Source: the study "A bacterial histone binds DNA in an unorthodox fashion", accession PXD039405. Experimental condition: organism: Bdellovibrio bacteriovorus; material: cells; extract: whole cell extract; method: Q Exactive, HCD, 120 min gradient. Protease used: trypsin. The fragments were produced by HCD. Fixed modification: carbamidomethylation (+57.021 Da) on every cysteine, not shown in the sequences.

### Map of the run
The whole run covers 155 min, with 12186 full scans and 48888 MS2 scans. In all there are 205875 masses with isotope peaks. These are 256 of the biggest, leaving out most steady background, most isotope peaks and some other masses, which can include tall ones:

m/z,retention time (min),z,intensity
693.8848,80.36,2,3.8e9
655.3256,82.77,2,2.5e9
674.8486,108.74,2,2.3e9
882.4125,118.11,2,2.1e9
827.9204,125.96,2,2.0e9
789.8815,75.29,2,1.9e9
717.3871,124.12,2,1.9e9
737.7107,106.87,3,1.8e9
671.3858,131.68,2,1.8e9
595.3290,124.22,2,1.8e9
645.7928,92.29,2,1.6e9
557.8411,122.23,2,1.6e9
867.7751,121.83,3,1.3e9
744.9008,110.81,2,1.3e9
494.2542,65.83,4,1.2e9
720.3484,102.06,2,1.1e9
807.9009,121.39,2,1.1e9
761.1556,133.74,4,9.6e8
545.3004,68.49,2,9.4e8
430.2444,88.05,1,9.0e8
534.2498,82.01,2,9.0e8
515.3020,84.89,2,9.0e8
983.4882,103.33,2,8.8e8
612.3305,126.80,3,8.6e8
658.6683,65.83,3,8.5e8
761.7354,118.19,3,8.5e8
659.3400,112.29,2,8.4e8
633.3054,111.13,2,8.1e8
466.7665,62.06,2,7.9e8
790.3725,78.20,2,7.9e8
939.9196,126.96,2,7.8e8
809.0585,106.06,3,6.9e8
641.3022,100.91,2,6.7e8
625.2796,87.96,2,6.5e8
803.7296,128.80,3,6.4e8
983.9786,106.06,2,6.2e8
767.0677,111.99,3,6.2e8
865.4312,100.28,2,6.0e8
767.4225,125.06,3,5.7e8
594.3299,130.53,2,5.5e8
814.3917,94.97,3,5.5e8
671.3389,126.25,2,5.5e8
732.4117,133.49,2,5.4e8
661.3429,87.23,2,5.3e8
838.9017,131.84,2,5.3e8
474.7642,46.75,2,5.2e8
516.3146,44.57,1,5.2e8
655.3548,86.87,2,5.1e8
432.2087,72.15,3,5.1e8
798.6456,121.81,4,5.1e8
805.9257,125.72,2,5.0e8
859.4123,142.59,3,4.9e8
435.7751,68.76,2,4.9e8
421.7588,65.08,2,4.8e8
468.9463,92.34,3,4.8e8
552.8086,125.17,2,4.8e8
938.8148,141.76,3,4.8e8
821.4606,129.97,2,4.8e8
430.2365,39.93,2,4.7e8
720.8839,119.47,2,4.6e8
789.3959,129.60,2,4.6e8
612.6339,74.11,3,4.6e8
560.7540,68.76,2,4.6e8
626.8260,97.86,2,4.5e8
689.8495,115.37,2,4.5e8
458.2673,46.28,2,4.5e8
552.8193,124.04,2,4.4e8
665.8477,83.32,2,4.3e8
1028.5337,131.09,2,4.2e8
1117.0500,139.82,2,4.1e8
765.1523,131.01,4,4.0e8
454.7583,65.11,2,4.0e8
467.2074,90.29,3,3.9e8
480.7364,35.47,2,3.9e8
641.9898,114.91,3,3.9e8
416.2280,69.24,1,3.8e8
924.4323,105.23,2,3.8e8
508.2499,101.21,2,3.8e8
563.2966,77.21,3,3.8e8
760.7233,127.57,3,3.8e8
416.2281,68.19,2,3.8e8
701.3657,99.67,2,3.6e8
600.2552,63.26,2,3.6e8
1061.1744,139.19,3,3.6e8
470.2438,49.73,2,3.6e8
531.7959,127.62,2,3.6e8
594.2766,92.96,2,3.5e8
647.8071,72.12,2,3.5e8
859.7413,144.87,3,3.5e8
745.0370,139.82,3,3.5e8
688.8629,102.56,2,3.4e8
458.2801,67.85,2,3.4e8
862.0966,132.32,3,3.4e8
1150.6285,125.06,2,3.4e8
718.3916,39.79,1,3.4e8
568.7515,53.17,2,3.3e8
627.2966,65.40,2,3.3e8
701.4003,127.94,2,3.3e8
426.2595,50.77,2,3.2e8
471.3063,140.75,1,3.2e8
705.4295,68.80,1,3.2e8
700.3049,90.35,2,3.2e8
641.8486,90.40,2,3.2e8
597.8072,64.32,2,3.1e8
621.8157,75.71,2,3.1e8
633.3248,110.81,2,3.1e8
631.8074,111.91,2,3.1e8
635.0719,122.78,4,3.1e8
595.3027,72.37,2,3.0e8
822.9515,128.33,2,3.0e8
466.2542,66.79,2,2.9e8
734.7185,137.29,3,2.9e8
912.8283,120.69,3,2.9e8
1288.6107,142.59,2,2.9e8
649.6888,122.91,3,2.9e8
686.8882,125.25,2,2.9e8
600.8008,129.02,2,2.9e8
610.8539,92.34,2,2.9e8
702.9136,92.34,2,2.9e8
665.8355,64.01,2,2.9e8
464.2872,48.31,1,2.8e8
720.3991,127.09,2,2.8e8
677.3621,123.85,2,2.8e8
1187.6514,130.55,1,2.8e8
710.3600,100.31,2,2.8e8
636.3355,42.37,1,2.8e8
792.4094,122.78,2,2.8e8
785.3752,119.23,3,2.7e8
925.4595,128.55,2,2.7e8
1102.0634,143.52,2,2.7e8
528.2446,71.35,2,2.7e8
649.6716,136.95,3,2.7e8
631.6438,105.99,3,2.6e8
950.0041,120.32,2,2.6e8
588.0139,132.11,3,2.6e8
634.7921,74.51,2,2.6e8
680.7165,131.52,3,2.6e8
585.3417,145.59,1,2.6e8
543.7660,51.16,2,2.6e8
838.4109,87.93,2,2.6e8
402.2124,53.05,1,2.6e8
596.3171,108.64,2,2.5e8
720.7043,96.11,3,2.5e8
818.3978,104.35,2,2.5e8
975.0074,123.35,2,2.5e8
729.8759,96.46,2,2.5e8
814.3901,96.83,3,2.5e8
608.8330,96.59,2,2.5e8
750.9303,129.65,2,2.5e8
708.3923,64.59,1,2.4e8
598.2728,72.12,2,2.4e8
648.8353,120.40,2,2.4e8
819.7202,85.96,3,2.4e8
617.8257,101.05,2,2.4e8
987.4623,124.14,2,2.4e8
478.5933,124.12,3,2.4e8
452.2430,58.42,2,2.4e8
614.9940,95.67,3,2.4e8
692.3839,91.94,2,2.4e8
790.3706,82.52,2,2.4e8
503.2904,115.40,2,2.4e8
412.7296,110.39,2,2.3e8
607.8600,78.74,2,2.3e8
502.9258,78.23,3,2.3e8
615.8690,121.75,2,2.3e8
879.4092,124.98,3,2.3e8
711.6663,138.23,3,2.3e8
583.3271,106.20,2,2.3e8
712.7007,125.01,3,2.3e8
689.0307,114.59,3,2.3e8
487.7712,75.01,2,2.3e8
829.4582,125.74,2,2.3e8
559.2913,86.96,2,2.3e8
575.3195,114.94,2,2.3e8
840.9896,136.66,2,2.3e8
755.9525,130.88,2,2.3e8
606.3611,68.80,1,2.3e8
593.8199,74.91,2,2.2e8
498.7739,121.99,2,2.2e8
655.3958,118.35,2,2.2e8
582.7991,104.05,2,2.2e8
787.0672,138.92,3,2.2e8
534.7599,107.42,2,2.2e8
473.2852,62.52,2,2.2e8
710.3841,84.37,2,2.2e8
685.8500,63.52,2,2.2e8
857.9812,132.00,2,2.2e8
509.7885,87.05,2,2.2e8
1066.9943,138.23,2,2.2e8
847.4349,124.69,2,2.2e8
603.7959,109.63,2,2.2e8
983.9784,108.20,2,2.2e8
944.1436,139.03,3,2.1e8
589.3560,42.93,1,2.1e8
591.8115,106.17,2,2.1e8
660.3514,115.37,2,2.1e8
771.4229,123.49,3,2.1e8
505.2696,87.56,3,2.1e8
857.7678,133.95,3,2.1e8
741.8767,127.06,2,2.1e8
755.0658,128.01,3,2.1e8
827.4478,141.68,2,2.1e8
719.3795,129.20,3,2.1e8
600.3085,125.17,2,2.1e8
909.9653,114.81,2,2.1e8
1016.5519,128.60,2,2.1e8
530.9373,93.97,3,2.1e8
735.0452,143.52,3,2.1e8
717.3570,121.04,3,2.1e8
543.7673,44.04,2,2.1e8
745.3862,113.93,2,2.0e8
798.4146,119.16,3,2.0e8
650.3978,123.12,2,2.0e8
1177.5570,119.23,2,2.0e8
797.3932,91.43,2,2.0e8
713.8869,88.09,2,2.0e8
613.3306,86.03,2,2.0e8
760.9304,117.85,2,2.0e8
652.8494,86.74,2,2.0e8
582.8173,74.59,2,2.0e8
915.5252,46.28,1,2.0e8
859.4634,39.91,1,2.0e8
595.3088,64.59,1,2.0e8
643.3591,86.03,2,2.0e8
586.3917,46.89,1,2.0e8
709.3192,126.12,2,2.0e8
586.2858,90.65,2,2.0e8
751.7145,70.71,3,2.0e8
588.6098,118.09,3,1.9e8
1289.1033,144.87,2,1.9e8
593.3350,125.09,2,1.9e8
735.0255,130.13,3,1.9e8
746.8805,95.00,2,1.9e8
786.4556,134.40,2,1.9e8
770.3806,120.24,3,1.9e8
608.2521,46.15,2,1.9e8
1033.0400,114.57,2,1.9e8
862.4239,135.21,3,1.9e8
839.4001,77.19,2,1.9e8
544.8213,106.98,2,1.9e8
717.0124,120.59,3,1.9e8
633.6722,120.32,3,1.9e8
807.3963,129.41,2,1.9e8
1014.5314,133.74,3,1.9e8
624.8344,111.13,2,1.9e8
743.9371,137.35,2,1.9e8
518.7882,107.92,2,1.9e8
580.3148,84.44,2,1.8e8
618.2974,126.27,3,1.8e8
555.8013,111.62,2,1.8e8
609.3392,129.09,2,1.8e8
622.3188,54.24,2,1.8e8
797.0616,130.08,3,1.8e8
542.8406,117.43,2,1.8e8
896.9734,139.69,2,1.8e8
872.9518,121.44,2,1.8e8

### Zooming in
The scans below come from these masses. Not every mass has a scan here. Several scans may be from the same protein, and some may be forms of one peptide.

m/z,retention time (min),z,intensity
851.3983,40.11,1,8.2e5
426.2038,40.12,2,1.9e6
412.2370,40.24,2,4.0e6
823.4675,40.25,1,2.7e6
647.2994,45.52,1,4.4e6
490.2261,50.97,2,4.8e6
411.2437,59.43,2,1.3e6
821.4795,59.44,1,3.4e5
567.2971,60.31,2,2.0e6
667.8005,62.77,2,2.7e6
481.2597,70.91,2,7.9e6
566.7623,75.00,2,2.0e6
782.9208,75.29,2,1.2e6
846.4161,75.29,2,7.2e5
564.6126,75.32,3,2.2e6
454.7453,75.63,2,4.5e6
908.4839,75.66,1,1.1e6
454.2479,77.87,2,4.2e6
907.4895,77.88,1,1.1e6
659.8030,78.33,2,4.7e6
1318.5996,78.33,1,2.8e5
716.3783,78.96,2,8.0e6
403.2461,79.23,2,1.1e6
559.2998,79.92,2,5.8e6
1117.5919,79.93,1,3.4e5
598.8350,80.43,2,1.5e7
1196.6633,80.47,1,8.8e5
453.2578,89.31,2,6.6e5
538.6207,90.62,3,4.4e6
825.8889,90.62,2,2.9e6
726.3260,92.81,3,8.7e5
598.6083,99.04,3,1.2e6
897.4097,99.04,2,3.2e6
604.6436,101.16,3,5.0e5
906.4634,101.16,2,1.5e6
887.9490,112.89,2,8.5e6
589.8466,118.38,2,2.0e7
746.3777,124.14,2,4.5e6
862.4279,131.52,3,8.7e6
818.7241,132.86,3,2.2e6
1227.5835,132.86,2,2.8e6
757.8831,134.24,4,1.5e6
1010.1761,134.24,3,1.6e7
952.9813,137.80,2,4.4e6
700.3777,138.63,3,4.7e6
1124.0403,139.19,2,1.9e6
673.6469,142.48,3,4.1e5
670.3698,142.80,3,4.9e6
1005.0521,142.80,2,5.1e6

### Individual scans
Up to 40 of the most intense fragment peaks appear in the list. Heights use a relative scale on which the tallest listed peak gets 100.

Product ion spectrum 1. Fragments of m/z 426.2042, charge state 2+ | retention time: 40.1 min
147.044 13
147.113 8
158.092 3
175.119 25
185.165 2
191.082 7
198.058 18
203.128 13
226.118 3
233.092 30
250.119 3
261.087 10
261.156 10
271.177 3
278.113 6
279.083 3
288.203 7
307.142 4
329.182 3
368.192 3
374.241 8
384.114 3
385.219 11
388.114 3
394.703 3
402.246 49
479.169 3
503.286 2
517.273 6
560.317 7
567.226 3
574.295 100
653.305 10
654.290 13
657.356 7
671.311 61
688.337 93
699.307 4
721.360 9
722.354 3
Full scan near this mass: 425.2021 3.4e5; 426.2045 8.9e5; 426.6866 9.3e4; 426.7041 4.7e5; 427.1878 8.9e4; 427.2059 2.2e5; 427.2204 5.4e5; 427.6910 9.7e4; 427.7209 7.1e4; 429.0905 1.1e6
Leading candidate: YNGDNLR
Est. probability: 99%
Protein: Phospholipase D family protein (Bd1516, Q6MMV7)
Annotated peaks:
ion	m/z
y1-17	158.092
y1	175.119
a2	250.119
b2-17	261.087
y2-17	271.177
b2	278.113
y2	288.203
a3	307.142
y3-17	385.219
y3	402.246
y4	517.273
y5	574.295
y6-17	671.311
y6	688.337

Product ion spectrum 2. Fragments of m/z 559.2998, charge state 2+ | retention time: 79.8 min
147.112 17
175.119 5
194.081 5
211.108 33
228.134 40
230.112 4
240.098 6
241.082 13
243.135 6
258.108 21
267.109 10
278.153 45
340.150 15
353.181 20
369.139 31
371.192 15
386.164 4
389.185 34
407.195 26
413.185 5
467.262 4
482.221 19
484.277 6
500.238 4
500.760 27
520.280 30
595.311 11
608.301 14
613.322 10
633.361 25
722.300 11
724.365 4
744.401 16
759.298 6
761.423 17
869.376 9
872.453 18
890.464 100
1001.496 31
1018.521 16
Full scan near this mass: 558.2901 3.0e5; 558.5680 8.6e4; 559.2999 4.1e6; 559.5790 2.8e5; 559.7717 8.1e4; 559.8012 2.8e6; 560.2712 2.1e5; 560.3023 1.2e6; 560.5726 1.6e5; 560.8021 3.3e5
Leading candidate: VQEQLLEMK
Est. probability: 99%
Protein: Phospholipase D family protein (Bd1516, Q6MMV7)
Annotated peaks:
ion	m/z
y1	147.112
b2-17	211.108
b2	228.134
QE-28 internal	230.112
QE-18 internal	240.098
LE internal	243.135
QE internal	258.108
y2	278.153
b3-17	340.150
EQL-18 internal	353.181
EQL internal	371.192
QEQ internal	386.164
y3-18	389.185
y3	407.195
EQLL internal	484.277
y8-18^2+	500.760
y4	520.280
y5	633.361
y6-17	744.401
y6	761.423
y7-18	872.453
y7	890.464
y8-17	1001.496
y8	1018.521

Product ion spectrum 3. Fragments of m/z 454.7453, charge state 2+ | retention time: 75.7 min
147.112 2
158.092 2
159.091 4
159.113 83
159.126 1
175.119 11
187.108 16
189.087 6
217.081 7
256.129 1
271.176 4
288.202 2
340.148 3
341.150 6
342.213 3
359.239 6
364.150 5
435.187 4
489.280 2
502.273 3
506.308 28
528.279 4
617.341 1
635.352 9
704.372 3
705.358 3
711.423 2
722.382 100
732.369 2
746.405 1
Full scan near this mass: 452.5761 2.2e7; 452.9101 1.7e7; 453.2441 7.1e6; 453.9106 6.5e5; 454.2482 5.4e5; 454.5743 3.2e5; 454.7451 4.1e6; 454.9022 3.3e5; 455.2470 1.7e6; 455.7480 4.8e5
Leading candidate: SVSEFALR
Est. probability: 99%
Protein: Phospholipase D family protein (Bd1516, Q6MMV7)
Annotated peaks:
ion	m/z
y1-17	158.092
a2	159.113
y1	175.119
b2	187.108
SE-28 internal	189.087
SE internal	217.081
b3-18	256.129
y2-17	271.176
y2	288.202
y3-17	342.213
y3	359.239
SEF internal	364.150
SEFA internal	435.187
y4-17	489.280
y4	506.308
y5-18	617.341
y5	635.352
y6-18	704.372
y6-17	705.358
y6	722.382

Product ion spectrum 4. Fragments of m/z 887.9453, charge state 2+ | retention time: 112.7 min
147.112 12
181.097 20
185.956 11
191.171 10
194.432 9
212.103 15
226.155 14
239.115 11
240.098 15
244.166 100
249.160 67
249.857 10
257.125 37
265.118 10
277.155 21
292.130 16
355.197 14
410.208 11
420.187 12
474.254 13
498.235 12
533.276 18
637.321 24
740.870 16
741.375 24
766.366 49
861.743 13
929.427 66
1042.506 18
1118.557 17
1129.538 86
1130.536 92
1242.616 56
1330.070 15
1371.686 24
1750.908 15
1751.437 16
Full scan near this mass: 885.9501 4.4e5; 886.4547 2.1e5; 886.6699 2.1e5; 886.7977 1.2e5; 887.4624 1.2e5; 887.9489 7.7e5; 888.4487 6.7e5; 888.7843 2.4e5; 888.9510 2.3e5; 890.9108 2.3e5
Leading candidate: LYQQLSIYEYTEPK
Est. probability: 99%
Protein: Phospholipase D family protein (Bd1516, Q6MMV7)
Annotated peaks:
ion	m/z
y1	147.112
y2-18	226.155
y2	244.166
a2	249.160
QQ internal	257.125
YT internal	265.118
b2	277.155
YQ internal	292.130
y3-18	355.197
YQQ internal	420.187
y4	474.254
b4	533.276
y5	637.321
y12-18^2+	740.870
y12-17^2+	741.375
y6	766.366
y7	929.427
y8	1042.506
y9	1129.538
y9 M+1	1130.536
y10	1242.616

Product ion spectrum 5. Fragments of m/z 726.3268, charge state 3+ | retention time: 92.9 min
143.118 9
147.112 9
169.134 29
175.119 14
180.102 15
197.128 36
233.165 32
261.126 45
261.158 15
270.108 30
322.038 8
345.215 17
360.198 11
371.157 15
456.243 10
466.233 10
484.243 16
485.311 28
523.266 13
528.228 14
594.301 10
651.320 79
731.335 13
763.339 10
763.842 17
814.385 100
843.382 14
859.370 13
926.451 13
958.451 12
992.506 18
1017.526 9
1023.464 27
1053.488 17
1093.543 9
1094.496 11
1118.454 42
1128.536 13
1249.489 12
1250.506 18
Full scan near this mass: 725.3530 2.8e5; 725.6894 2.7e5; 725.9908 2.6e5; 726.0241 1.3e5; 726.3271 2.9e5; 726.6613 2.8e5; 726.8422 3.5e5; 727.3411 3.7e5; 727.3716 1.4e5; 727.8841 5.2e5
Leading candidate: SFIHDM(ox)ENGAMIYGAAYNR with an M+1 precursor
Est. probability: 85%
Protein: Phospholipase D family protein (Bd1516, Q6MMV7)
Annotated peaks:
ion	m/z
y1	175.119
y4	523.266
y5	594.301
y6	651.320
b13^2+	763.339
b13^2+ M+1	763.842
y7	814.385
b10	1118.454
b11	1249.489

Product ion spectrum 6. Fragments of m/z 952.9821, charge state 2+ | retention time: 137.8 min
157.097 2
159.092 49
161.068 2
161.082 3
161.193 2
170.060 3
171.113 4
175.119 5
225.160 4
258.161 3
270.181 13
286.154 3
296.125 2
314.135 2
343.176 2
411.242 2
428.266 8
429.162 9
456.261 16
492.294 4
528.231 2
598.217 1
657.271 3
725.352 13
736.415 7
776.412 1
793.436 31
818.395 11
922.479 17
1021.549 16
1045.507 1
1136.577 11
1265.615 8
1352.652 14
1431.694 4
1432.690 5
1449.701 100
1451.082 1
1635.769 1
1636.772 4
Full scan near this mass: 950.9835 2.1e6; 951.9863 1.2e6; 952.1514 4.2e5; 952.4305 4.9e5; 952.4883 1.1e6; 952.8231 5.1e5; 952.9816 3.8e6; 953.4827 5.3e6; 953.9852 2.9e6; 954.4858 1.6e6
Leading candidate: LGVWPSEDVEGPFGFLR
Est. probability: 99%
Protein: Uncharacterized protein (Bd1948, Q6MLQ9)
Annotated peaks:
ion	m/z
GV internal	157.097
W immonium	159.092
b2	171.113
y1	175.119
VW-28 internal	258.161
b3	270.181
VW internal	286.154
PSE-18 internal	296.125
PSE internal	314.135
GVW internal	343.176
a4	428.266
PSED internal	429.162
b4	456.261
y4	492.294
PSEDV internal	528.231
PSEDVE internal	657.271
y13^2+	725.352
y6	736.415
y7-17	776.412
y7	793.436
y14^2+	818.395
y8	922.479
y9	1021.549
y10	1136.577
y11	1265.615
y12	1352.652
y13-18	1431.694
y13-18 M+1	1432.690
y13	1449.701
y14	1635.769

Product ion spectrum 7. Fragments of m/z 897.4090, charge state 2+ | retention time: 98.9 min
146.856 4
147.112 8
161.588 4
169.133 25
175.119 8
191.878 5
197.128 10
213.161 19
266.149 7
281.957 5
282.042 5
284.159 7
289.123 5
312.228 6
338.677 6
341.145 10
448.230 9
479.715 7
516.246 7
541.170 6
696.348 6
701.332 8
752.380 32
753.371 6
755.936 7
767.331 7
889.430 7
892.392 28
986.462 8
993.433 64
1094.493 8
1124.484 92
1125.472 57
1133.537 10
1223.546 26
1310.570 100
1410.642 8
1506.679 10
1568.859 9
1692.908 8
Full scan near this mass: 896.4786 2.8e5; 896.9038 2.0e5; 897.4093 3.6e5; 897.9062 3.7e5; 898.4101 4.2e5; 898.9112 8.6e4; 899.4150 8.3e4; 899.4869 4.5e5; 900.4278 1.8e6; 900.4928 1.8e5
Leading candidate: ADTPVSVMTSNNESWR
Est. probability: 99%
Protein: Phospholipase D family protein (Bd1516, Q6MMV7)
Annotated peaks:
ion	m/z
PV-28 internal	169.133
y1	175.119
PV internal	197.128
PVS-18 internal	266.149
PVS internal	284.159
y3	448.230
y7	892.392
y8	993.433
y9	1124.484
y10	1223.546
y11	1310.570
y13	1506.679

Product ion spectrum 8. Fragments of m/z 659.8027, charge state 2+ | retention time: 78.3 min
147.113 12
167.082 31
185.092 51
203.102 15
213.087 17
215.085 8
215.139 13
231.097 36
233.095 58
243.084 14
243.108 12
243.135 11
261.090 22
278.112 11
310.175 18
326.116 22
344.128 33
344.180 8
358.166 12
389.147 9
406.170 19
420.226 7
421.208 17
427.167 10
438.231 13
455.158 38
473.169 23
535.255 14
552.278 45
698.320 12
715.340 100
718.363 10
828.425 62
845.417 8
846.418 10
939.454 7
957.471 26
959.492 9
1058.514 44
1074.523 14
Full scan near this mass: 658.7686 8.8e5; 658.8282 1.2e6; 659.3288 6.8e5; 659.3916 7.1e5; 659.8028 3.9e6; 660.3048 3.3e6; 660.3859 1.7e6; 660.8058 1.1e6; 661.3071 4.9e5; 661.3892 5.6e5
Leading candidate: EMTEIYNQYK
Est. probability: 99%
Protein: Phospholipase D family protein (Bd1516, Q6MMV7)
Annotated peaks:
ion	m/z
y1	147.113
TE-28 internal	203.102
TE-18 internal	213.087
EI-28 internal	215.139
TE internal	231.097
a2	233.095
NQ internal	243.108
EI internal	243.135
b2	261.090
YN internal	278.112
y2	310.175
b3-18	344.128
TEI internal	344.180
YNQ internal	406.170
y3-18	420.226
y3-17	421.208
y3	438.231
b4-18	473.169
y4-17	535.255
y4	552.278
y5-17	698.320
y5	715.340
y6	828.425
y7-18	939.454
y7	957.471
y8	1058.514

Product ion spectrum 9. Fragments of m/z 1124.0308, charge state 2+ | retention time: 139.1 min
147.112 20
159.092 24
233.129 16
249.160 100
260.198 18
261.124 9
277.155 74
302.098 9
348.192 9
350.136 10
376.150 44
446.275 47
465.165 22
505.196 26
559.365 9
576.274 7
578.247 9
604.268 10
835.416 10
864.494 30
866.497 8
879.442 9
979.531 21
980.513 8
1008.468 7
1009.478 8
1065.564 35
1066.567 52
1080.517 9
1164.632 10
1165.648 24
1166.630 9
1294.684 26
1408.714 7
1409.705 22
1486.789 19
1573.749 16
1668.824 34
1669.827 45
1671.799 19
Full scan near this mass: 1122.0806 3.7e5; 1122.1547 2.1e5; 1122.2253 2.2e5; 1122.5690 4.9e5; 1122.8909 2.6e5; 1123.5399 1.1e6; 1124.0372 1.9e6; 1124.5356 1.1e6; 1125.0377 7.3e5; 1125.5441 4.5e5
Leading candidate: LYADDPYDEVSN(deam)GFTLWLK
Est. probability: 99%
Protein: Uncharacterized protein (Bd1948, Q6MLQ9)
Annotated peaks:
ion	m/z
y1	147.112
W immonium	159.092
PY-28 internal	233.129
a2	249.160
y2	260.198
PY internal	261.124
b2	277.155
ADD internal	302.098
b3	348.192
YAD internal	350.136
DPY internal	376.150
y3	446.275
YADD internal	465.165
PYDE internal	505.196
y4	559.365
b5	578.247
PYDEV internal	604.268
y14^2+	835.416
y7	864.494
y8	979.531
y9	1066.567
y10	1165.648
y11	1294.684
y12	1409.705
y14	1669.827

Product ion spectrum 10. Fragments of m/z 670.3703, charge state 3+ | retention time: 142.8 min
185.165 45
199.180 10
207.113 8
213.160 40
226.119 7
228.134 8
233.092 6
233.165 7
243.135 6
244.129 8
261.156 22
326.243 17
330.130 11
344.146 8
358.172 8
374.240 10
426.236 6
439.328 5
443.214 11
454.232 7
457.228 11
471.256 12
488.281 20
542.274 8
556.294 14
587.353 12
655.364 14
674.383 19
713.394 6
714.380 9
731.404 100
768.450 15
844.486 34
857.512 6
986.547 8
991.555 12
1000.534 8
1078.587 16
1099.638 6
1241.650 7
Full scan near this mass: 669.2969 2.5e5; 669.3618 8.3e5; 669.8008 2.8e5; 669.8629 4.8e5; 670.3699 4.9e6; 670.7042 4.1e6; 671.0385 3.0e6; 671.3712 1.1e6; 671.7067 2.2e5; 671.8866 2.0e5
Leading candidate: IVLIDDVYSFLGSVNLNK
Est. probability: 99%
Protein: Phospholipase D family protein (Bd1516, Q6MMV7)
Annotated peaks:
ion	m/z
a2	185.165
b2	213.160
NL internal	228.134
y2-17	244.129
y2	261.156
b3	326.243
DDV internal	330.130
IDD internal	344.146
GSVN internal	358.172
y3	374.240
b4	439.328
IDDV internal	443.214
LIDD internal	457.228
y4-17	471.256
y4	488.281
y5	587.353
y6	674.383
y7-18	713.394
y7-17	714.380
y7	731.404
b7	768.450
y8	844.486
y9	991.555
b9-18	1000.534
y10	1078.587
y11	1241.650

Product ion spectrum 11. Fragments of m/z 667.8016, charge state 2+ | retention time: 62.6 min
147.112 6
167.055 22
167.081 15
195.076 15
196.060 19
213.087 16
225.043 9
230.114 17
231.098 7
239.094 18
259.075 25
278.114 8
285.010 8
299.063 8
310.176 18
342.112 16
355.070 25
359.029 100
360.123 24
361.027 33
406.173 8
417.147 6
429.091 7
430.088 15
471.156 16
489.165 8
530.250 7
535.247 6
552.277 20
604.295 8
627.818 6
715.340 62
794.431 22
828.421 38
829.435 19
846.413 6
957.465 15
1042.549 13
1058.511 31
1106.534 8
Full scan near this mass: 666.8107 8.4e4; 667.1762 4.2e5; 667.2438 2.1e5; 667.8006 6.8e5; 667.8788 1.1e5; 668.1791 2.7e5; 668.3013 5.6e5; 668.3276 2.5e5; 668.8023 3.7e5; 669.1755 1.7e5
Against scan 8, this peptide measures about 16.00 Da heavier. The peaks in common include that scan's y1, y2, y4, y5, y6, y7 and y8.
Leading candidate: EM(ox)TEIYNQYK
Est. probability: 99%
Protein: Phospholipase D family protein (Bd1516, Q6MMV7)
Annotated peaks:
ion	m/z
y1	147.112
b2-64	213.087
b2-18	259.075
y2	310.176
b3-18	360.123
YNQ internal	406.173
b4-18	489.165
y4-17	535.247
y4	552.277
y5	715.340
y6	828.421
y7	957.465
y8	1058.511

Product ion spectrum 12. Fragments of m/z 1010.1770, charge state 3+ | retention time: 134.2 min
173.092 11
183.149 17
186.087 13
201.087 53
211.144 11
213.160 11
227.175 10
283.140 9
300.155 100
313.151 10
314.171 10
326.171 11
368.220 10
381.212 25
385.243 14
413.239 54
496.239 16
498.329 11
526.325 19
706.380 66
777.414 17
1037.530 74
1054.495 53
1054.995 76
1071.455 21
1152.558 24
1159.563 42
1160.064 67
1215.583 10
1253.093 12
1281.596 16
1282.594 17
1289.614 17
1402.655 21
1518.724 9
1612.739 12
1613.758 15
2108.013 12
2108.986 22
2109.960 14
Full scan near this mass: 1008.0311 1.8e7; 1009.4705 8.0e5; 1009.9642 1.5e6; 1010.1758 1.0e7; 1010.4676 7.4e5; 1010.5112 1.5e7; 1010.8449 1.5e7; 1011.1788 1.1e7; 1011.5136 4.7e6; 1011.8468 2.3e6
Leading candidate: AEVLLGQPLPSQFMDLHDPYAPLDFSK
Est. probability: 99%
Protein: Phospholipase D family protein (Bd1516, Q6MMV7)
Annotated peaks:
ion	m/z
a2	173.092
PL-28 internal	183.149
GQ internal	186.087
b2	201.087
PL internal	211.144
VL internal	213.160
LL internal	227.175
GQP internal	283.140
b3	300.155
PSQ internal	313.151
PLD internal	326.171
y3	381.212
a4	385.243
b4	413.239
y4	496.239
a5	498.329
b5	526.325
y6	706.380
y7	777.414
y9	1037.530
y18^2+	1054.495
y18^2+ M+1	1054.995
y10	1152.558
y20^2+	1159.563
y20^2+ M+1	1160.064
y11	1289.614

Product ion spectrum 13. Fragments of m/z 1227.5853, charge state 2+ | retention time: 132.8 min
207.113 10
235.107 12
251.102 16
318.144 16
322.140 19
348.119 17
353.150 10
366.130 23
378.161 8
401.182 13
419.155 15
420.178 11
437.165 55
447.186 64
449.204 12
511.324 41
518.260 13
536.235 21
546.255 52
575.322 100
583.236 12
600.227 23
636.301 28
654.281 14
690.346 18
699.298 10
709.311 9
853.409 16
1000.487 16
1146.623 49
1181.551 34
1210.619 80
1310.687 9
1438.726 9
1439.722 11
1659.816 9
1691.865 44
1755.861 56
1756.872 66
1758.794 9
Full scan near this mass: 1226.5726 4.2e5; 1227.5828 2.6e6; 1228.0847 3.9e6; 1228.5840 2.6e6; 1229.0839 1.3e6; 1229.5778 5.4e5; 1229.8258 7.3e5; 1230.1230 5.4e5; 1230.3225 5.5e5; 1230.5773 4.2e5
Leading candidate: VDSYAYPGYEVPIFYDPM(ox)IAK
Est. probability: 90%
Protein: Pyruvate carboxylase (Bd3861, Q6MGR3)
Annotated peaks:
ion	m/z
YPG internal	318.144
SYA internal	322.140
DSY-18 internal	348.119
DSY internal	366.130
DSYA internal	437.165
b4-18	447.186
GYEV internal	449.204
y5-64	511.324
b5	536.235
PGYEV internal	546.255
y5	575.322
PIFYD internal	636.301
y6	690.346
b6	699.298
y7	853.409
y8	1000.487
y10-64	1146.623
y10	1210.619
y12	1438.726
y12 M+1	1439.722
y15-64	1691.865
y15	1755.861
y15 M+1	1756.872

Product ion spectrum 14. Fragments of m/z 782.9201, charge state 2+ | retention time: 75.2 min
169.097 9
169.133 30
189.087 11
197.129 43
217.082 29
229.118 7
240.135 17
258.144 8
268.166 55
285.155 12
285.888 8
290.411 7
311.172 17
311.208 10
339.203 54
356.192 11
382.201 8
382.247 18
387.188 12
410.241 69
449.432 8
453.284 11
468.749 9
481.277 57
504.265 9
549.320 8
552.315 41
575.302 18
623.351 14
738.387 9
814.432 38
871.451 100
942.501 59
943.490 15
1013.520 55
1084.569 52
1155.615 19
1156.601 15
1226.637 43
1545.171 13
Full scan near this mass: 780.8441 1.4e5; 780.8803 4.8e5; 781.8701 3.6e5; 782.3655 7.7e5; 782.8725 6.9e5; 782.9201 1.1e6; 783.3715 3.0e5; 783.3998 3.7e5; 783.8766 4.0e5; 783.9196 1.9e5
Leading candidate: none found

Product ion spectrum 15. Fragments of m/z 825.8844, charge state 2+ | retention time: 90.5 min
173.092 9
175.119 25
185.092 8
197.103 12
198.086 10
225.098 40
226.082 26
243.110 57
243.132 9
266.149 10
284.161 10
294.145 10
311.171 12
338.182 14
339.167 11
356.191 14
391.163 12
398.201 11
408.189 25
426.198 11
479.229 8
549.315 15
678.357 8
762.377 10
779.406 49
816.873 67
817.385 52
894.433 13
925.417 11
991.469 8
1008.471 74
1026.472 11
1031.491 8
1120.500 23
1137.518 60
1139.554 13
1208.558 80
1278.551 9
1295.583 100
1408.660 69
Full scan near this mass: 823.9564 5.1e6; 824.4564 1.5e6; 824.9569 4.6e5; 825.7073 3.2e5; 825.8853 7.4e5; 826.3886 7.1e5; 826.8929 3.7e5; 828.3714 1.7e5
Leading candidate: QNLSAENDTENFLR
Est. probability: 90%
Protein: 2Fe-2S ferredoxin-type domain-containing protein (Bd0372, Q6MQT8)
Annotated peaks:
ion	m/z
y1	175.119
b2-18	225.098
b2-17	226.082
b2	243.110
b3-18	338.182
b3-17	339.167
b3	356.191
ENF internal	391.163
b4-17	426.198
y4	549.315
y5	678.357
y6-17	762.377
y6	779.406
precursor-18^2+	816.873
precursor-17^2+	817.385
y7	894.433
y8	1008.471
y9-17	1120.500
y9	1137.518
y10	1208.558
y11-17	1278.551
y11	1295.583
y12	1408.660

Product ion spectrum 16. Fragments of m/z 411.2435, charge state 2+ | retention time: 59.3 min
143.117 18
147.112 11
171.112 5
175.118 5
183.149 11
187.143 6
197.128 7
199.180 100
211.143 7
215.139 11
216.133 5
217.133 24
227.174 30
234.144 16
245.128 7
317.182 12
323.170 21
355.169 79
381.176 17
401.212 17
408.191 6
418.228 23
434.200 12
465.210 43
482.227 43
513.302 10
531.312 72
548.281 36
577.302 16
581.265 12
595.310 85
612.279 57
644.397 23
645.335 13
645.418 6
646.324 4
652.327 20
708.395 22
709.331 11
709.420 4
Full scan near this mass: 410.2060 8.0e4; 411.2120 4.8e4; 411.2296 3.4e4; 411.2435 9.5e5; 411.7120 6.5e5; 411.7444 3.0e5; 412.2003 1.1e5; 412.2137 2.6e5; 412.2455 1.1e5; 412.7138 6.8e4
Leading candidate: LLLTM(ox)SK
Est. probability: 99%
Protein: Phospholipase D family protein (Bd1516, Q6MMV7)
Annotated peaks:
ion	m/z
y1	147.112
LT-28 internal	187.143
LT-18 internal	197.128
a2	199.180
LT internal	215.139
y2-18	216.133
b2	227.174
y2	234.144
y3-64	317.182
y3	381.176
y4-64	418.228
y4	482.227
y5-64	531.312
y5-18	577.302
y5	595.310
y6-64	644.397
y6	708.395
Probably co-isolated: LPFGGM(ox)GK/2 at m/z 411.71, with b2 211.143, y4 408.191, y5 465.210, y6 612.279, y7 709.331

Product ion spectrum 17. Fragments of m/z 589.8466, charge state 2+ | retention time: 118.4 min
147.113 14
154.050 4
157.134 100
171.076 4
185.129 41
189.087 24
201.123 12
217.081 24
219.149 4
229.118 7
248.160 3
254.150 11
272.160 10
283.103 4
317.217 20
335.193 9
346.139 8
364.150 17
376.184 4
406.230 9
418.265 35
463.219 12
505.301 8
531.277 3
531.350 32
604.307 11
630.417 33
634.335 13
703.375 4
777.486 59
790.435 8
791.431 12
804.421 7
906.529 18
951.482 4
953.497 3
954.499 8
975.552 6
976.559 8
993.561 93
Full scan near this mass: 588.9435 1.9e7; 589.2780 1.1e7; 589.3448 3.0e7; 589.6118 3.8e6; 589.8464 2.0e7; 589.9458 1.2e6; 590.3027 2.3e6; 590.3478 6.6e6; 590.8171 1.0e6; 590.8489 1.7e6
Leading candidate: ALSEFVLTGIK with an M+1 precursor
Est. probability: 99%
Protein: Pyruvate carboxylase (Bd3861, Q6MGR3)
Annotated peaks:
ion	m/z
y1	147.113
a2	157.134
b2	185.129
SE-28 internal	189.087
LS internal	201.123
SE internal	217.081
b3-18	254.150
b3	272.160
y3	317.217
SEF-18 internal	346.139
SEF internal	364.150
EFV internal	376.184
y4	418.265
SEFV internal	463.219
y5	531.350
y6	630.417
y7	777.486
y8	906.529
y9-18	975.552
y9-18 M+1	976.559
y9	993.561

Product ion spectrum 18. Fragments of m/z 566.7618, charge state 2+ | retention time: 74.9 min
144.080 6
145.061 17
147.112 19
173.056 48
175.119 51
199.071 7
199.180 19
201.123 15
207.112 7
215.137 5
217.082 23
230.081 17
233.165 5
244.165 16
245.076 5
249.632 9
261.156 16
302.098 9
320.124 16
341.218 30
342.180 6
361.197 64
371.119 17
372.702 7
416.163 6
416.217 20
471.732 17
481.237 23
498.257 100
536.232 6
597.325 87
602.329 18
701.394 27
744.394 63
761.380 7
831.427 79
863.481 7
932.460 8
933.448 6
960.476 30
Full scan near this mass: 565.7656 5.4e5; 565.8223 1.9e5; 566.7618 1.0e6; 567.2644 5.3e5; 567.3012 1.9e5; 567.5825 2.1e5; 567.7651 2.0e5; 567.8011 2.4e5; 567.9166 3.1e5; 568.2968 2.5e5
Leading candidate: GDESFVHWR
Est. probability: 99%
Protein: Phospholipase D family protein (Bd1516, Q6MMV7)
Annotated peaks:
ion	m/z
a2	145.061
b2	173.056
y1	175.119
ES-18 internal	199.071
ES internal	217.082
DE internal	245.076
b3	302.098
y2	361.197
b4-18	371.119
y5^2+	372.702
y6^2+	416.217
y7-18^2+	471.732
y3-17	481.237
y3	498.257
y4	597.325
y5	744.394
y6	831.427
y7	960.476

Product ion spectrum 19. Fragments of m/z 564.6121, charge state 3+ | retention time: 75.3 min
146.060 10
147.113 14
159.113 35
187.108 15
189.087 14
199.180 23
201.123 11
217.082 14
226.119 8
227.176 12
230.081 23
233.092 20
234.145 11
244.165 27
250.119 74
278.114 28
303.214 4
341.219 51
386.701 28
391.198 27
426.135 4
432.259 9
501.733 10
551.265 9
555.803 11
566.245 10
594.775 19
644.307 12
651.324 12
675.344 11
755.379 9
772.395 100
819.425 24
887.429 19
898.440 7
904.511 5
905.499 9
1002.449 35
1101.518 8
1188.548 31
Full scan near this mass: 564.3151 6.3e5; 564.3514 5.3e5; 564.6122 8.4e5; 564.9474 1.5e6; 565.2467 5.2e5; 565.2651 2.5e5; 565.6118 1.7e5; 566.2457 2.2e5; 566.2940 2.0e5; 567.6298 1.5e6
Leading candidate: NYLISVDDPNEERK
Est. probability: 99%
Protein: Phospholipase D family protein (Bd1516, Q6MMV7)
Annotated peaks:
ion	m/z
y1	147.113
SV-28 internal	159.113
SV internal	187.108
LI-28 internal	199.180
IS internal	201.123
LI internal	227.176
a2	250.119
b2	278.114
y2	303.214
y6^2+	386.701
b3	391.198
y3	432.259
y8^2+	501.733
y9^2+	551.265
y10^2+	594.775
y11^2+	651.324
y5	675.344
y6	772.395
y7	887.429
y8	1002.449
y9	1101.518
y10	1188.548

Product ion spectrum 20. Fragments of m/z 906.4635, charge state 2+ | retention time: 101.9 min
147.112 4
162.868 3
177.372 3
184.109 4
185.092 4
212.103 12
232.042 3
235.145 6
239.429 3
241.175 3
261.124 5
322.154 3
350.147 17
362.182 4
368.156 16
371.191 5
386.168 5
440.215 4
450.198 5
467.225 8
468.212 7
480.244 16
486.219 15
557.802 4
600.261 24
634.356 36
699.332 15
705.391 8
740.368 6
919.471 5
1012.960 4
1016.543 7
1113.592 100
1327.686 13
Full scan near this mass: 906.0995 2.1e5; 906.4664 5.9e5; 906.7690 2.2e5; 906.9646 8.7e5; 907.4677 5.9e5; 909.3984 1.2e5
Leading candidate: NPSSVDVPPDVAPYVQK
Est. probability: 99%
Protein: Phospholipase D family protein (Bd1516, Q6MMV7)
Annotated peaks:
ion	m/z
y1	147.112
a2	184.109
PS internal	185.092
b2	212.103
PY internal	261.124
b4-18	368.156
PSSV internal	371.191
b4	386.168
b5-18	467.225
b5-17	468.212
PPDVA internal	480.244
PSSVD internal	486.219
b6	600.261
y5	634.356
b7	699.332
y6	705.391
y8	919.471
y9	1016.543
y10	1113.592
y12	1327.686

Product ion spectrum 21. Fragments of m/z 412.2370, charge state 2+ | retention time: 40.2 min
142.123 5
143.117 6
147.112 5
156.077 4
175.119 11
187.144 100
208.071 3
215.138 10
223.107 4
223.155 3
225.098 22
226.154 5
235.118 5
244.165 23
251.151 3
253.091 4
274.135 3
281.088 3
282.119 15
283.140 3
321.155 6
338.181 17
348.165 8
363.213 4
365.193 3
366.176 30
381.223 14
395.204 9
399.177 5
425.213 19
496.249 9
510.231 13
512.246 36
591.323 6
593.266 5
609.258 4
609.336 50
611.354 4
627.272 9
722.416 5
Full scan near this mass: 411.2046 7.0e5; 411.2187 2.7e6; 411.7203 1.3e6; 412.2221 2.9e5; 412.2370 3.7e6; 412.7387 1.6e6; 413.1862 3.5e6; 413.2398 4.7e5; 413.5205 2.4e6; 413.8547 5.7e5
Leading candidate: TILDHPK
Est. probability: 99%
Protein: Pyruvate carboxylase (Bd3861, Q6MGR3)
Annotated peaks:
ion	m/z
y1	147.112
a2	187.144
b2	215.138
y2-18	226.154
HP internal	235.118
y2	244.165
DH internal	253.091
y3-18	363.213
LDH internal	366.176
y3	381.223
y4	496.249
y5-18	591.323
y5	609.336
y6	722.416
Probably co-isolated: SHGIDTDSSYR/3 at m/z 413.19, with y1 175.119, b2 225.098, b3 282.119, y2 338.181, b4 395.204, y3 425.213, b5 510.231, y4 512.246, y5 627.272

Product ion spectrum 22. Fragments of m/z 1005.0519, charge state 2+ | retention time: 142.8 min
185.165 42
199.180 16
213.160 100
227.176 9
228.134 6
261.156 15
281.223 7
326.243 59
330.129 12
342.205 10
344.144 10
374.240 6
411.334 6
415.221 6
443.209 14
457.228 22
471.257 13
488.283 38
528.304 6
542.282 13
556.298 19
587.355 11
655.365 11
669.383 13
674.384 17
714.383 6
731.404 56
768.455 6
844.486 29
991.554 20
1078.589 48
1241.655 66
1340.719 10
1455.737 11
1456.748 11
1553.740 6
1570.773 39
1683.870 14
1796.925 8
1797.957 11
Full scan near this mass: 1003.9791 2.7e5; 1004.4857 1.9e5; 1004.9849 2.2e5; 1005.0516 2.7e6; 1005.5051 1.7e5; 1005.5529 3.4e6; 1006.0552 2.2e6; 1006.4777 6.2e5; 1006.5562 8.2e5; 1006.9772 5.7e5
The same neutral mass as scan 10, in a different charge state and at about the same time. Shared peaks include scan 10's y4, y5, y6, y7, y8, y9, y10 and y11.
Leading candidate: IVLIDDVYSFLGSVNLNK
Est. probability: 99%
Protein: Phospholipase D family protein (Bd1516, Q6MMV7)
Annotated peaks:
ion	m/z
a2	185.165
LI-28 internal	199.180
b2	213.160
LI internal	227.176
NL internal	228.134
y2	261.156
b3	326.243
DDV internal	330.129
LID internal	342.205
IDD internal	344.144
y3	374.240
LIDD internal	457.228
y4-17	471.257
y4	488.283
y5	587.355
b6	669.383
y6	674.384
y7-17	714.383
y7	731.404
b7	768.455
y8	844.486
y9	991.554
y10	1078.589
y11	1241.655
y12	1340.719
y13	1455.737
y13 M+1	1456.748
y14-17	1553.740
y14	1570.773
y15	1683.870
y16	1796.925

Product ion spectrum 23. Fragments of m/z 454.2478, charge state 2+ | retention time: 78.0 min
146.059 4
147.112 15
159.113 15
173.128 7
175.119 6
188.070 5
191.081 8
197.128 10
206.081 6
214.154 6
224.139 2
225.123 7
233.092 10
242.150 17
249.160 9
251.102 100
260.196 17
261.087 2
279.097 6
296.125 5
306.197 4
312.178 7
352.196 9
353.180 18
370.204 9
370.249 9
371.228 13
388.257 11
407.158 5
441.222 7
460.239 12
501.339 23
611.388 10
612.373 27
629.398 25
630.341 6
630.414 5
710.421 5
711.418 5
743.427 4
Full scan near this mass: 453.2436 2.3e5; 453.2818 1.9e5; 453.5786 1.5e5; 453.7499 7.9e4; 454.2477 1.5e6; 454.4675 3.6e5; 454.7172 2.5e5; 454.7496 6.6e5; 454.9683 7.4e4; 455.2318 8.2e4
Leading candidate: DYQIQIK
Est. probability: 99%
Protein: Phospholipase D family protein (Bd1516, Q6MMV7)
Annotated peaks:
ion	m/z
y1	147.112
QI-28 internal	214.154
QI internal	242.150
a2	251.102
y2	260.196
b2-18	261.087
b2	279.097
y3-17	371.228
y3	388.257
b3	407.158
y4	501.339
y5-17	612.373
y5	629.398

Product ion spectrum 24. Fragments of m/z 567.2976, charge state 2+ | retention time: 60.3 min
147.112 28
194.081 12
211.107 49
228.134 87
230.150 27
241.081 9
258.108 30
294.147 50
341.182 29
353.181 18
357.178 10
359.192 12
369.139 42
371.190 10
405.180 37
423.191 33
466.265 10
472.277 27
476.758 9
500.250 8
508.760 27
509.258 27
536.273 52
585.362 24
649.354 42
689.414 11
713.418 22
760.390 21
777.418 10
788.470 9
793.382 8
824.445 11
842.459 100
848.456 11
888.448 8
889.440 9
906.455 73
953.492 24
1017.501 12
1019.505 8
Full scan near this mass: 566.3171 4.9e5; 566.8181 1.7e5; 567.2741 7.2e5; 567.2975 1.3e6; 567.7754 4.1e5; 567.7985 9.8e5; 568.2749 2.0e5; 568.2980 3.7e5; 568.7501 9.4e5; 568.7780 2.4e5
Against scan 2, this peptide measures about 16.00 Da heavier. Shared peaks include that scan's b2 and y1. Shifted by that mass: scan 2's y2 to 294.147, y3 to 423.191, y4 to 536.273, y5 to 649.354, y6 to 777.418.
Leading candidate: VQEQLLEM(ox)K
Est. probability: 99%
Protein: Phospholipase D family protein (Bd1516, Q6MMV7)
Annotated peaks:
ion	m/z
y1	147.112
b2-17	211.107
b2	228.134
y2-64	230.150
QE internal	258.108
y2	294.147
EQL-18 internal	353.181
b3	357.178
y3-64	359.192
EQL internal	371.190
y3-18	405.180
y3	423.191
y4-64	472.277
y8-18^2+	508.760
y8-17^2+	509.258
y4	536.273
y5-64	585.362
y5	649.354
y6-64	713.418
y6-17	760.390
y6	777.418
y7-64	842.459
y7-18	888.448
y7-17	889.440
y7	906.455
y8-17	1017.501

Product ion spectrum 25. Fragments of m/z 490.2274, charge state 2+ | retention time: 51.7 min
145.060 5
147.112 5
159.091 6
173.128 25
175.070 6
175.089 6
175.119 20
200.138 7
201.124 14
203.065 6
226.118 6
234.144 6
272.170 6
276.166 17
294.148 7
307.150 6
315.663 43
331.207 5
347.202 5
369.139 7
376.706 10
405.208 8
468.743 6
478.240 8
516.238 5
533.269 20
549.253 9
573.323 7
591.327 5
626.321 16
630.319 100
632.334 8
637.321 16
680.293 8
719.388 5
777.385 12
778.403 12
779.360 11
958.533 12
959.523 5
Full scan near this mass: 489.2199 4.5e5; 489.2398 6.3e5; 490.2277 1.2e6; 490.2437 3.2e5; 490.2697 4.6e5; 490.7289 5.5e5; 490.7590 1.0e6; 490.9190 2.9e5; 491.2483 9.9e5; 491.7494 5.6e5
Leading candidate: DSFPQETR
Est. probability: 99%
Protein: Phospholipase D family protein (Bd1516, Q6MMV7)
Annotated peaks:
ion	m/z
a2	175.070
y1	175.119
b2	203.065
PQ internal	226.118
y2	276.166
y5-17^2+	307.150
y5^2+	315.663
y3	405.208
y4-17	516.238
y4	533.269
y5	630.319
y6	777.385

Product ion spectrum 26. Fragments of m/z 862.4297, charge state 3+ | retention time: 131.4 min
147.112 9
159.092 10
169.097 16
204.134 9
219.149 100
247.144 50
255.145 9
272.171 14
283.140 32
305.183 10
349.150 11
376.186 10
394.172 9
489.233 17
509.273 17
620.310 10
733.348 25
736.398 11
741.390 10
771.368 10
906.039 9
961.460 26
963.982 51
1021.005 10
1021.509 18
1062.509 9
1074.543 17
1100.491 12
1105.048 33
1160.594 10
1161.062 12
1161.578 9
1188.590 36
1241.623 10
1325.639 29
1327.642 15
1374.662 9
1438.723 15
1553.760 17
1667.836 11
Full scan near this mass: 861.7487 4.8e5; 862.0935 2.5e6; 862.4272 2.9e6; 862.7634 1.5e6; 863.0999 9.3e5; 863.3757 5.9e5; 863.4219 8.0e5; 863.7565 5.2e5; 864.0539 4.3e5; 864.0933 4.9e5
Leading candidate: FVEPANPYLDLHNLVEGCLMPR with an M+1 precursor
Est. probability: 99%
Protein: Phospholipase D family protein (Bd1516, Q6MMV7)
Annotated peaks:
ion	m/z
PA internal	169.097
a2	219.149
b2	247.144
y2-17	255.145
y2	272.171
PAN internal	283.140
b3	376.186
PYLD internal	489.233
y6	733.348
y8	961.460
y16^2+	963.982
y17^2+	1021.005
y17^2+ M+1	1021.509
y9	1074.543
y19^2+	1105.048
y20-17^2+	1161.062
y10	1188.590
b11-18	1241.623
y11	1325.639
y12	1438.723
y13	1553.760

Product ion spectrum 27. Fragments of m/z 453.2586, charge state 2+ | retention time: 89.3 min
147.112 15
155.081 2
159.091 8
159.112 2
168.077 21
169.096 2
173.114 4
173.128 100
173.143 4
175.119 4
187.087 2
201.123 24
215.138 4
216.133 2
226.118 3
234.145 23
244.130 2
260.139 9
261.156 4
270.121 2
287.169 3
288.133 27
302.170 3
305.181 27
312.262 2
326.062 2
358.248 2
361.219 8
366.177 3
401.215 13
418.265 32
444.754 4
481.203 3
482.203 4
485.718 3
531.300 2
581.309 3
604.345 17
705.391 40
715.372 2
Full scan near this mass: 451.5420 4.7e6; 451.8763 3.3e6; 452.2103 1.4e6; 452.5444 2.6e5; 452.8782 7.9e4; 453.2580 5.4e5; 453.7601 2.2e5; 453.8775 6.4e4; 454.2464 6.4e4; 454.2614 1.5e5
Leading candidate: SLTWLASK
Est. probability: 99%
Protein: Uncharacterized protein (Bd1948, Q6MLQ9)
Annotated peaks:
ion	m/z
y1	147.112
W immonium	159.091
a2	173.128
b2	201.123
LT internal	215.138
y2-18	216.133
y2	234.145
TW-28 internal	260.139
TW-18 internal	270.121
y3-18	287.169
TW internal	288.133
b3	302.170
y3	305.181
LTW internal	401.215
y4	418.265
y5	604.345
y6	705.391

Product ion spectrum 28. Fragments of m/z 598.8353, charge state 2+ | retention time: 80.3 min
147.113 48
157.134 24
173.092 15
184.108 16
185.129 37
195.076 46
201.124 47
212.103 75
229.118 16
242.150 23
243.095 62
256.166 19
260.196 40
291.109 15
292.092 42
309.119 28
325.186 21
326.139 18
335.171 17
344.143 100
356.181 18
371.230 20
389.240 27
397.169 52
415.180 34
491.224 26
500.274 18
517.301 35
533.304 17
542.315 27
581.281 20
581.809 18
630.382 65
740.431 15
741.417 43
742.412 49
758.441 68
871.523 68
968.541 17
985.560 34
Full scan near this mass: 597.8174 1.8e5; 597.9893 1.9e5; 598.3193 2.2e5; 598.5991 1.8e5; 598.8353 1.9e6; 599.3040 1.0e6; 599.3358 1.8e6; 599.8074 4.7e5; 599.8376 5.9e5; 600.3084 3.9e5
Leading candidate: NPNIQLQELK
Est. probability: 99%
Protein: Phospholipase D family protein (Bd1516, Q6MMV7)
Annotated peaks:
ion	m/z
y1	147.113
a2	184.108
b2-17	195.076
b2	212.103
IQ internal	242.150
y2	260.196
b3-17	309.119
PNI internal	325.186
y3-18	371.230
y3	389.240
y4-17	500.274
y4	517.301
y9-17^2+	533.304
y5	630.382
y6-18	740.431
y6-17	741.417
y6	758.441
y7	871.523
y8-17	968.541
y8	985.560

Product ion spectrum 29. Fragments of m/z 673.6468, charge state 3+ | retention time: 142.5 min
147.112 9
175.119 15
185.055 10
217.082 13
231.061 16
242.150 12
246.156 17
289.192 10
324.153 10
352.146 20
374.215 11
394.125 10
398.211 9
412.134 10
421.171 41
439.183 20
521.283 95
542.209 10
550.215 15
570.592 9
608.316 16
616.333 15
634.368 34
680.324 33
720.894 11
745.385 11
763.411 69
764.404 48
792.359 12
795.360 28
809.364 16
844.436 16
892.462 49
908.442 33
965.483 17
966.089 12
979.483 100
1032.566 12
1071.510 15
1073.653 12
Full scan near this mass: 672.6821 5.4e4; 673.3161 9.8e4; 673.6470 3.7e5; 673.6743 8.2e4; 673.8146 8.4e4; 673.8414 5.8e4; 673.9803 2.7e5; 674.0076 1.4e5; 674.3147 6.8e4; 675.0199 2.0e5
Leading candidate: DDESLIQFYVEM(ox)LDSAK
Est. probability: 90%
Protein: Phospholipase D family protein (Bd1516, Q6MMV7)
Annotated peaks:
ion	m/z
y1	147.112
b2	231.061
b5-18	542.209
y6-64	616.333
y6	680.324
y7-17	792.359
y7	809.364
y8-64	844.436
y8	908.442
y9	1071.510

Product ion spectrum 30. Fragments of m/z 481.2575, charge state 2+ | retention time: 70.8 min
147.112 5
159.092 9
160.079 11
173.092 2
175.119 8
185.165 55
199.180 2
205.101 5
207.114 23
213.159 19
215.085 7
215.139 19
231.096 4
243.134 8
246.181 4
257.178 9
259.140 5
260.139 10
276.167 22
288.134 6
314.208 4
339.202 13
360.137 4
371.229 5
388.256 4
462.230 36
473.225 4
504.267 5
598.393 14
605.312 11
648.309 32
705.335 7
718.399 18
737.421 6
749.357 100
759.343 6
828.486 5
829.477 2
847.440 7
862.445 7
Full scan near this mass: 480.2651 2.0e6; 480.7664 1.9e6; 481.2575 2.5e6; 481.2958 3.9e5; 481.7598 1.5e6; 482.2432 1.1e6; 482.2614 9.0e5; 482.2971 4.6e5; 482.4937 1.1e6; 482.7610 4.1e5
Leading candidate: VITWGETR
Est. probability: 99%
Protein: Pyruvate carboxylase (Bd3861, Q6MGR3)
Annotated peaks:
ion	m/z
W immonium	159.092
y1	175.119
a2	185.165
b2	213.159
IT internal	215.139
ET internal	231.096
y2-17	259.140
TW-28 internal	260.139
y2	276.167
TW internal	288.134
b3	314.208
y4	462.230
y5	648.309
y6	749.357
y7	862.445

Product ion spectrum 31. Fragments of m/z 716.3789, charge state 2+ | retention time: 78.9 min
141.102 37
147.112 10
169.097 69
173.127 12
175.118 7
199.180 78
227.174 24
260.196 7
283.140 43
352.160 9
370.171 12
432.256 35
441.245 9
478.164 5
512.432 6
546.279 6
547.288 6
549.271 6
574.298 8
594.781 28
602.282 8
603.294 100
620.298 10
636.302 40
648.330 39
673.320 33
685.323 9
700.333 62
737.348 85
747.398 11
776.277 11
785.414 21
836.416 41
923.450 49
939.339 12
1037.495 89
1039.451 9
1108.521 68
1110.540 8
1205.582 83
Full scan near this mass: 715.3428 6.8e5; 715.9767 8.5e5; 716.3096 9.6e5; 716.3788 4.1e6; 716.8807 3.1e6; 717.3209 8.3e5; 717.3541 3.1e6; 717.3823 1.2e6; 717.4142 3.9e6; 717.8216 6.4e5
Leading candidate: LIPANSVTSCELK
Est. probability: 99%
Protein: Phospholipase D family protein (Bd1516, Q6MMV7)
Annotated peaks:
ion	m/z
PA-28 internal	141.102
y1	147.112
PA internal	169.097
a2	199.180
b2	227.174
y2	260.196
PAN internal	283.140
PANS internal	370.171
y4	549.271
y11-17^2+	594.781
y11^2+	603.294
y5	636.302
y6	737.348
y7	836.416
y8	923.450
y9	1037.495
y10	1108.521
y11	1205.582

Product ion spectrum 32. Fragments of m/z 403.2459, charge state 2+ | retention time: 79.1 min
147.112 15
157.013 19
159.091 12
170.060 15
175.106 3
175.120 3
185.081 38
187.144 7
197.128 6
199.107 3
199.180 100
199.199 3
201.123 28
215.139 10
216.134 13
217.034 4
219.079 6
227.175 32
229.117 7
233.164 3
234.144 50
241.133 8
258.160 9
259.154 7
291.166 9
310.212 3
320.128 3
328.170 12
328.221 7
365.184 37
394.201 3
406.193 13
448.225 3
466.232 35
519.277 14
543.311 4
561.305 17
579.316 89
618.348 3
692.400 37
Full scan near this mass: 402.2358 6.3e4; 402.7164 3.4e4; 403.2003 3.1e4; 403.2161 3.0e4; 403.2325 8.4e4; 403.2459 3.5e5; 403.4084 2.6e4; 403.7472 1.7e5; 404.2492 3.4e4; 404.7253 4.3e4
Against scan 16, this peptide measures about 16.00 Da lighter. The peaks in common include scan 16's b2, y1 and y2. Shifted by that mass: that scan's y3 to 365.184, y4 to 466.232, y5 to 579.316, y6 to 692.400.
Leading candidate: LLLTMSK
Est. probability: 99%
Protein: Phospholipase D family protein (Bd1516, Q6MMV7)
Annotated peaks:
ion	m/z
y1	147.112
LT-28 internal	187.144
LT-18 internal	197.128
a2	199.180
LT internal	215.139
y2-18	216.134
MS internal	219.079
b2	227.175
y2	234.144
LLT-18 internal	310.212
TMS internal	320.128
LLT internal	328.221
y3	365.184
y4-18	448.225
y4	466.232
y5-18	561.305
y5	579.316
y6	692.400

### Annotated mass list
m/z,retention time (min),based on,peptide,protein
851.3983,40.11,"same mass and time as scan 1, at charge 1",YNGDNLR,Phospholipase D family protein (Q6MMV7)
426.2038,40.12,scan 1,YNGDNLR,Phospholipase D family protein (Q6MMV7)
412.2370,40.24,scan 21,TILDHPK,Pyruvate carboxylase (Q6MGR3)
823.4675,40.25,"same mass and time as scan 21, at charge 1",TILDHPK,Pyruvate carboxylase (Q6MGR3)
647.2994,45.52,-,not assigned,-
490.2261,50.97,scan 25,DSFPQETR,Phospholipase D family protein (Q6MMV7)
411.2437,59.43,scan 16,LLLTM(ox)SK,Phospholipase D family protein (Q6MMV7)
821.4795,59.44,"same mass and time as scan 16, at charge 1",LLLTM(ox)SK,Phospholipase D family protein (Q6MMV7)
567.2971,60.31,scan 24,VQEQLLEM(ox)K,Phospholipase D family protein (Q6MMV7)
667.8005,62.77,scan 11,EM(ox)TEIYNQYK,Phospholipase D family protein (Q6MMV7)
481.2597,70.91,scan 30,VITWGETR,Pyruvate carboxylase (Q6MGR3)
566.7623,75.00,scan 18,GDESFVHWR,Phospholipase D family protein (Q6MMV7)
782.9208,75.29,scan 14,not assigned,-
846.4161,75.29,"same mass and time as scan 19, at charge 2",NYLISVDDPNEERK,Phospholipase D family protein (Q6MMV7)
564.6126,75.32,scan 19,NYLISVDDPNEERK,Phospholipase D family protein (Q6MMV7)
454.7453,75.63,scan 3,SVSEFALR,Phospholipase D family protein (Q6MMV7)
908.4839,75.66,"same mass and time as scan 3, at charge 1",SVSEFALR,Phospholipase D family protein (Q6MMV7)
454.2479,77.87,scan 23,DYQIQIK,Phospholipase D family protein (Q6MMV7)
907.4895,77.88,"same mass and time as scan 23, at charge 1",DYQIQIK,Phospholipase D family protein (Q6MMV7)
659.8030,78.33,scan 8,EMTEIYNQYK,Phospholipase D family protein (Q6MMV7)
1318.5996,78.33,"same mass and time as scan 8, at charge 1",EMTEIYNQYK,Phospholipase D family protein (Q6MMV7)
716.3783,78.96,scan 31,LIPANSVTSCELK,Phospholipase D family protein (Q6MMV7)
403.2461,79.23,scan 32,LLLTMSK,Phospholipase D family protein (Q6MMV7)
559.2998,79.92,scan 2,VQEQLLEMK,Phospholipase D family protein (Q6MMV7)
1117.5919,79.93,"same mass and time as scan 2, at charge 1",VQEQLLEMK,Phospholipase D family protein (Q6MMV7)
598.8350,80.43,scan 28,NPNIQLQELK,Phospholipase D family protein (Q6MMV7)
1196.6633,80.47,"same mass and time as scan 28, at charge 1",NPNIQLQELK,Phospholipase D family protein (Q6MMV7)
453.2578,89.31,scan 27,SLTWLASK,Uncharacterized protein (Q6MLQ9)
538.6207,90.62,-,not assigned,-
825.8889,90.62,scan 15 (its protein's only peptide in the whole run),QNLSAENDTENFLR,2Fe-2S ferredoxin-type domain-containing protein (Q6MQT8) (rests on one peptide)
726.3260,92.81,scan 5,SFIHDM(ox)ENGAMIYGAAYNR with an M+1 precursor,Phospholipase D family protein (Q6MMV7)
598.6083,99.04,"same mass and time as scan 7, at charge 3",ADTPVSVMTSNNESWR,Phospholipase D family protein (Q6MMV7)
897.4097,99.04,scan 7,ADTPVSVMTSNNESWR,Phospholipase D family protein (Q6MMV7)
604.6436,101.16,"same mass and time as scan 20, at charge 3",NPSSVDVPPDVAPYVQK,Phospholipase D family protein (Q6MMV7)
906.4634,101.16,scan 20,NPSSVDVPPDVAPYVQK,Phospholipase D family protein (Q6MMV7)
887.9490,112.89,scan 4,LYQQLSIYEYTEPK,Phospholipase D family protein (Q6MMV7)
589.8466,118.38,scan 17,ALSEFVLTGIK with an M+1 precursor,Pyruvate carboxylase (Q6MGR3)
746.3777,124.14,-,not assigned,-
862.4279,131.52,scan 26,FVEPANPYLDLHNLVEGCLMPR with an M+1 precursor,Phospholipase D family protein (Q6MMV7)
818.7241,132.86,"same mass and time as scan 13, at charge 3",VDSYAYPGYEVPIFYDPM(ox)IAK,Pyruvate carboxylase (Q6MGR3)
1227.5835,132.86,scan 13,VDSYAYPGYEVPIFYDPM(ox)IAK,Pyruvate carboxylase (Q6MGR3)
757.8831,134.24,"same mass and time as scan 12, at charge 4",AEVLLGQPLPSQFMDLHDPYAPLDFSK,Phospholipase D family protein (Q6MMV7)
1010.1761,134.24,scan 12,AEVLLGQPLPSQFMDLHDPYAPLDFSK,Phospholipase D family protein (Q6MMV7)
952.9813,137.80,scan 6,LGVWPSEDVEGPFGFLR,Uncharacterized protein (Q6MLQ9)
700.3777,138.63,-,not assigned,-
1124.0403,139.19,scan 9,LYADDPYDEVSN(deam)GFTLWLK,Uncharacterized protein (Q6MLQ9)
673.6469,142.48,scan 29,DDESLIQFYVEM(ox)LDSAK,Phospholipase D family protein (Q6MMV7)
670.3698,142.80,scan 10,IVLIDDVYSFLGSVNLNK,Phospholipase D family protein (Q6MMV7)
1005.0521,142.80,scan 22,IVLIDDVYSFLGSVNLNK,Phospholipase D family protein (Q6MMV7)

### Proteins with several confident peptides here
- Scans 1, 2, 3, 4, 5, 7, 8, 10, 11, 12, 16, 18, 19, 20, 22, 23, 24, 25, 26, 28, 29, 31 and 32: 19 peptides of Phospholipase D family protein (Bd1516, Q6MMV7). These scans cover residues 41-57, 88-95, 130-162, 179-199, 239-258, 272-293, 335-361, 422-431, 455-461, 499-507, 574-590, 648-661, 668-685 and 687-715 of its 742 residues.
- Scans 6, 9 and 27: 3 peptides of Uncharacterized protein (Bd1948, Q6MLQ9). These scans cover residues 39-55, 67-85 and 183-190 of its 434 residues.
- Scans 13, 17, 21 and 30: 4 peptides of Pyruvate carboxylase (Bd3861, Q6MGR3). These scans cover residues 370-398, 408-418 and 426-432 of its 500 residues.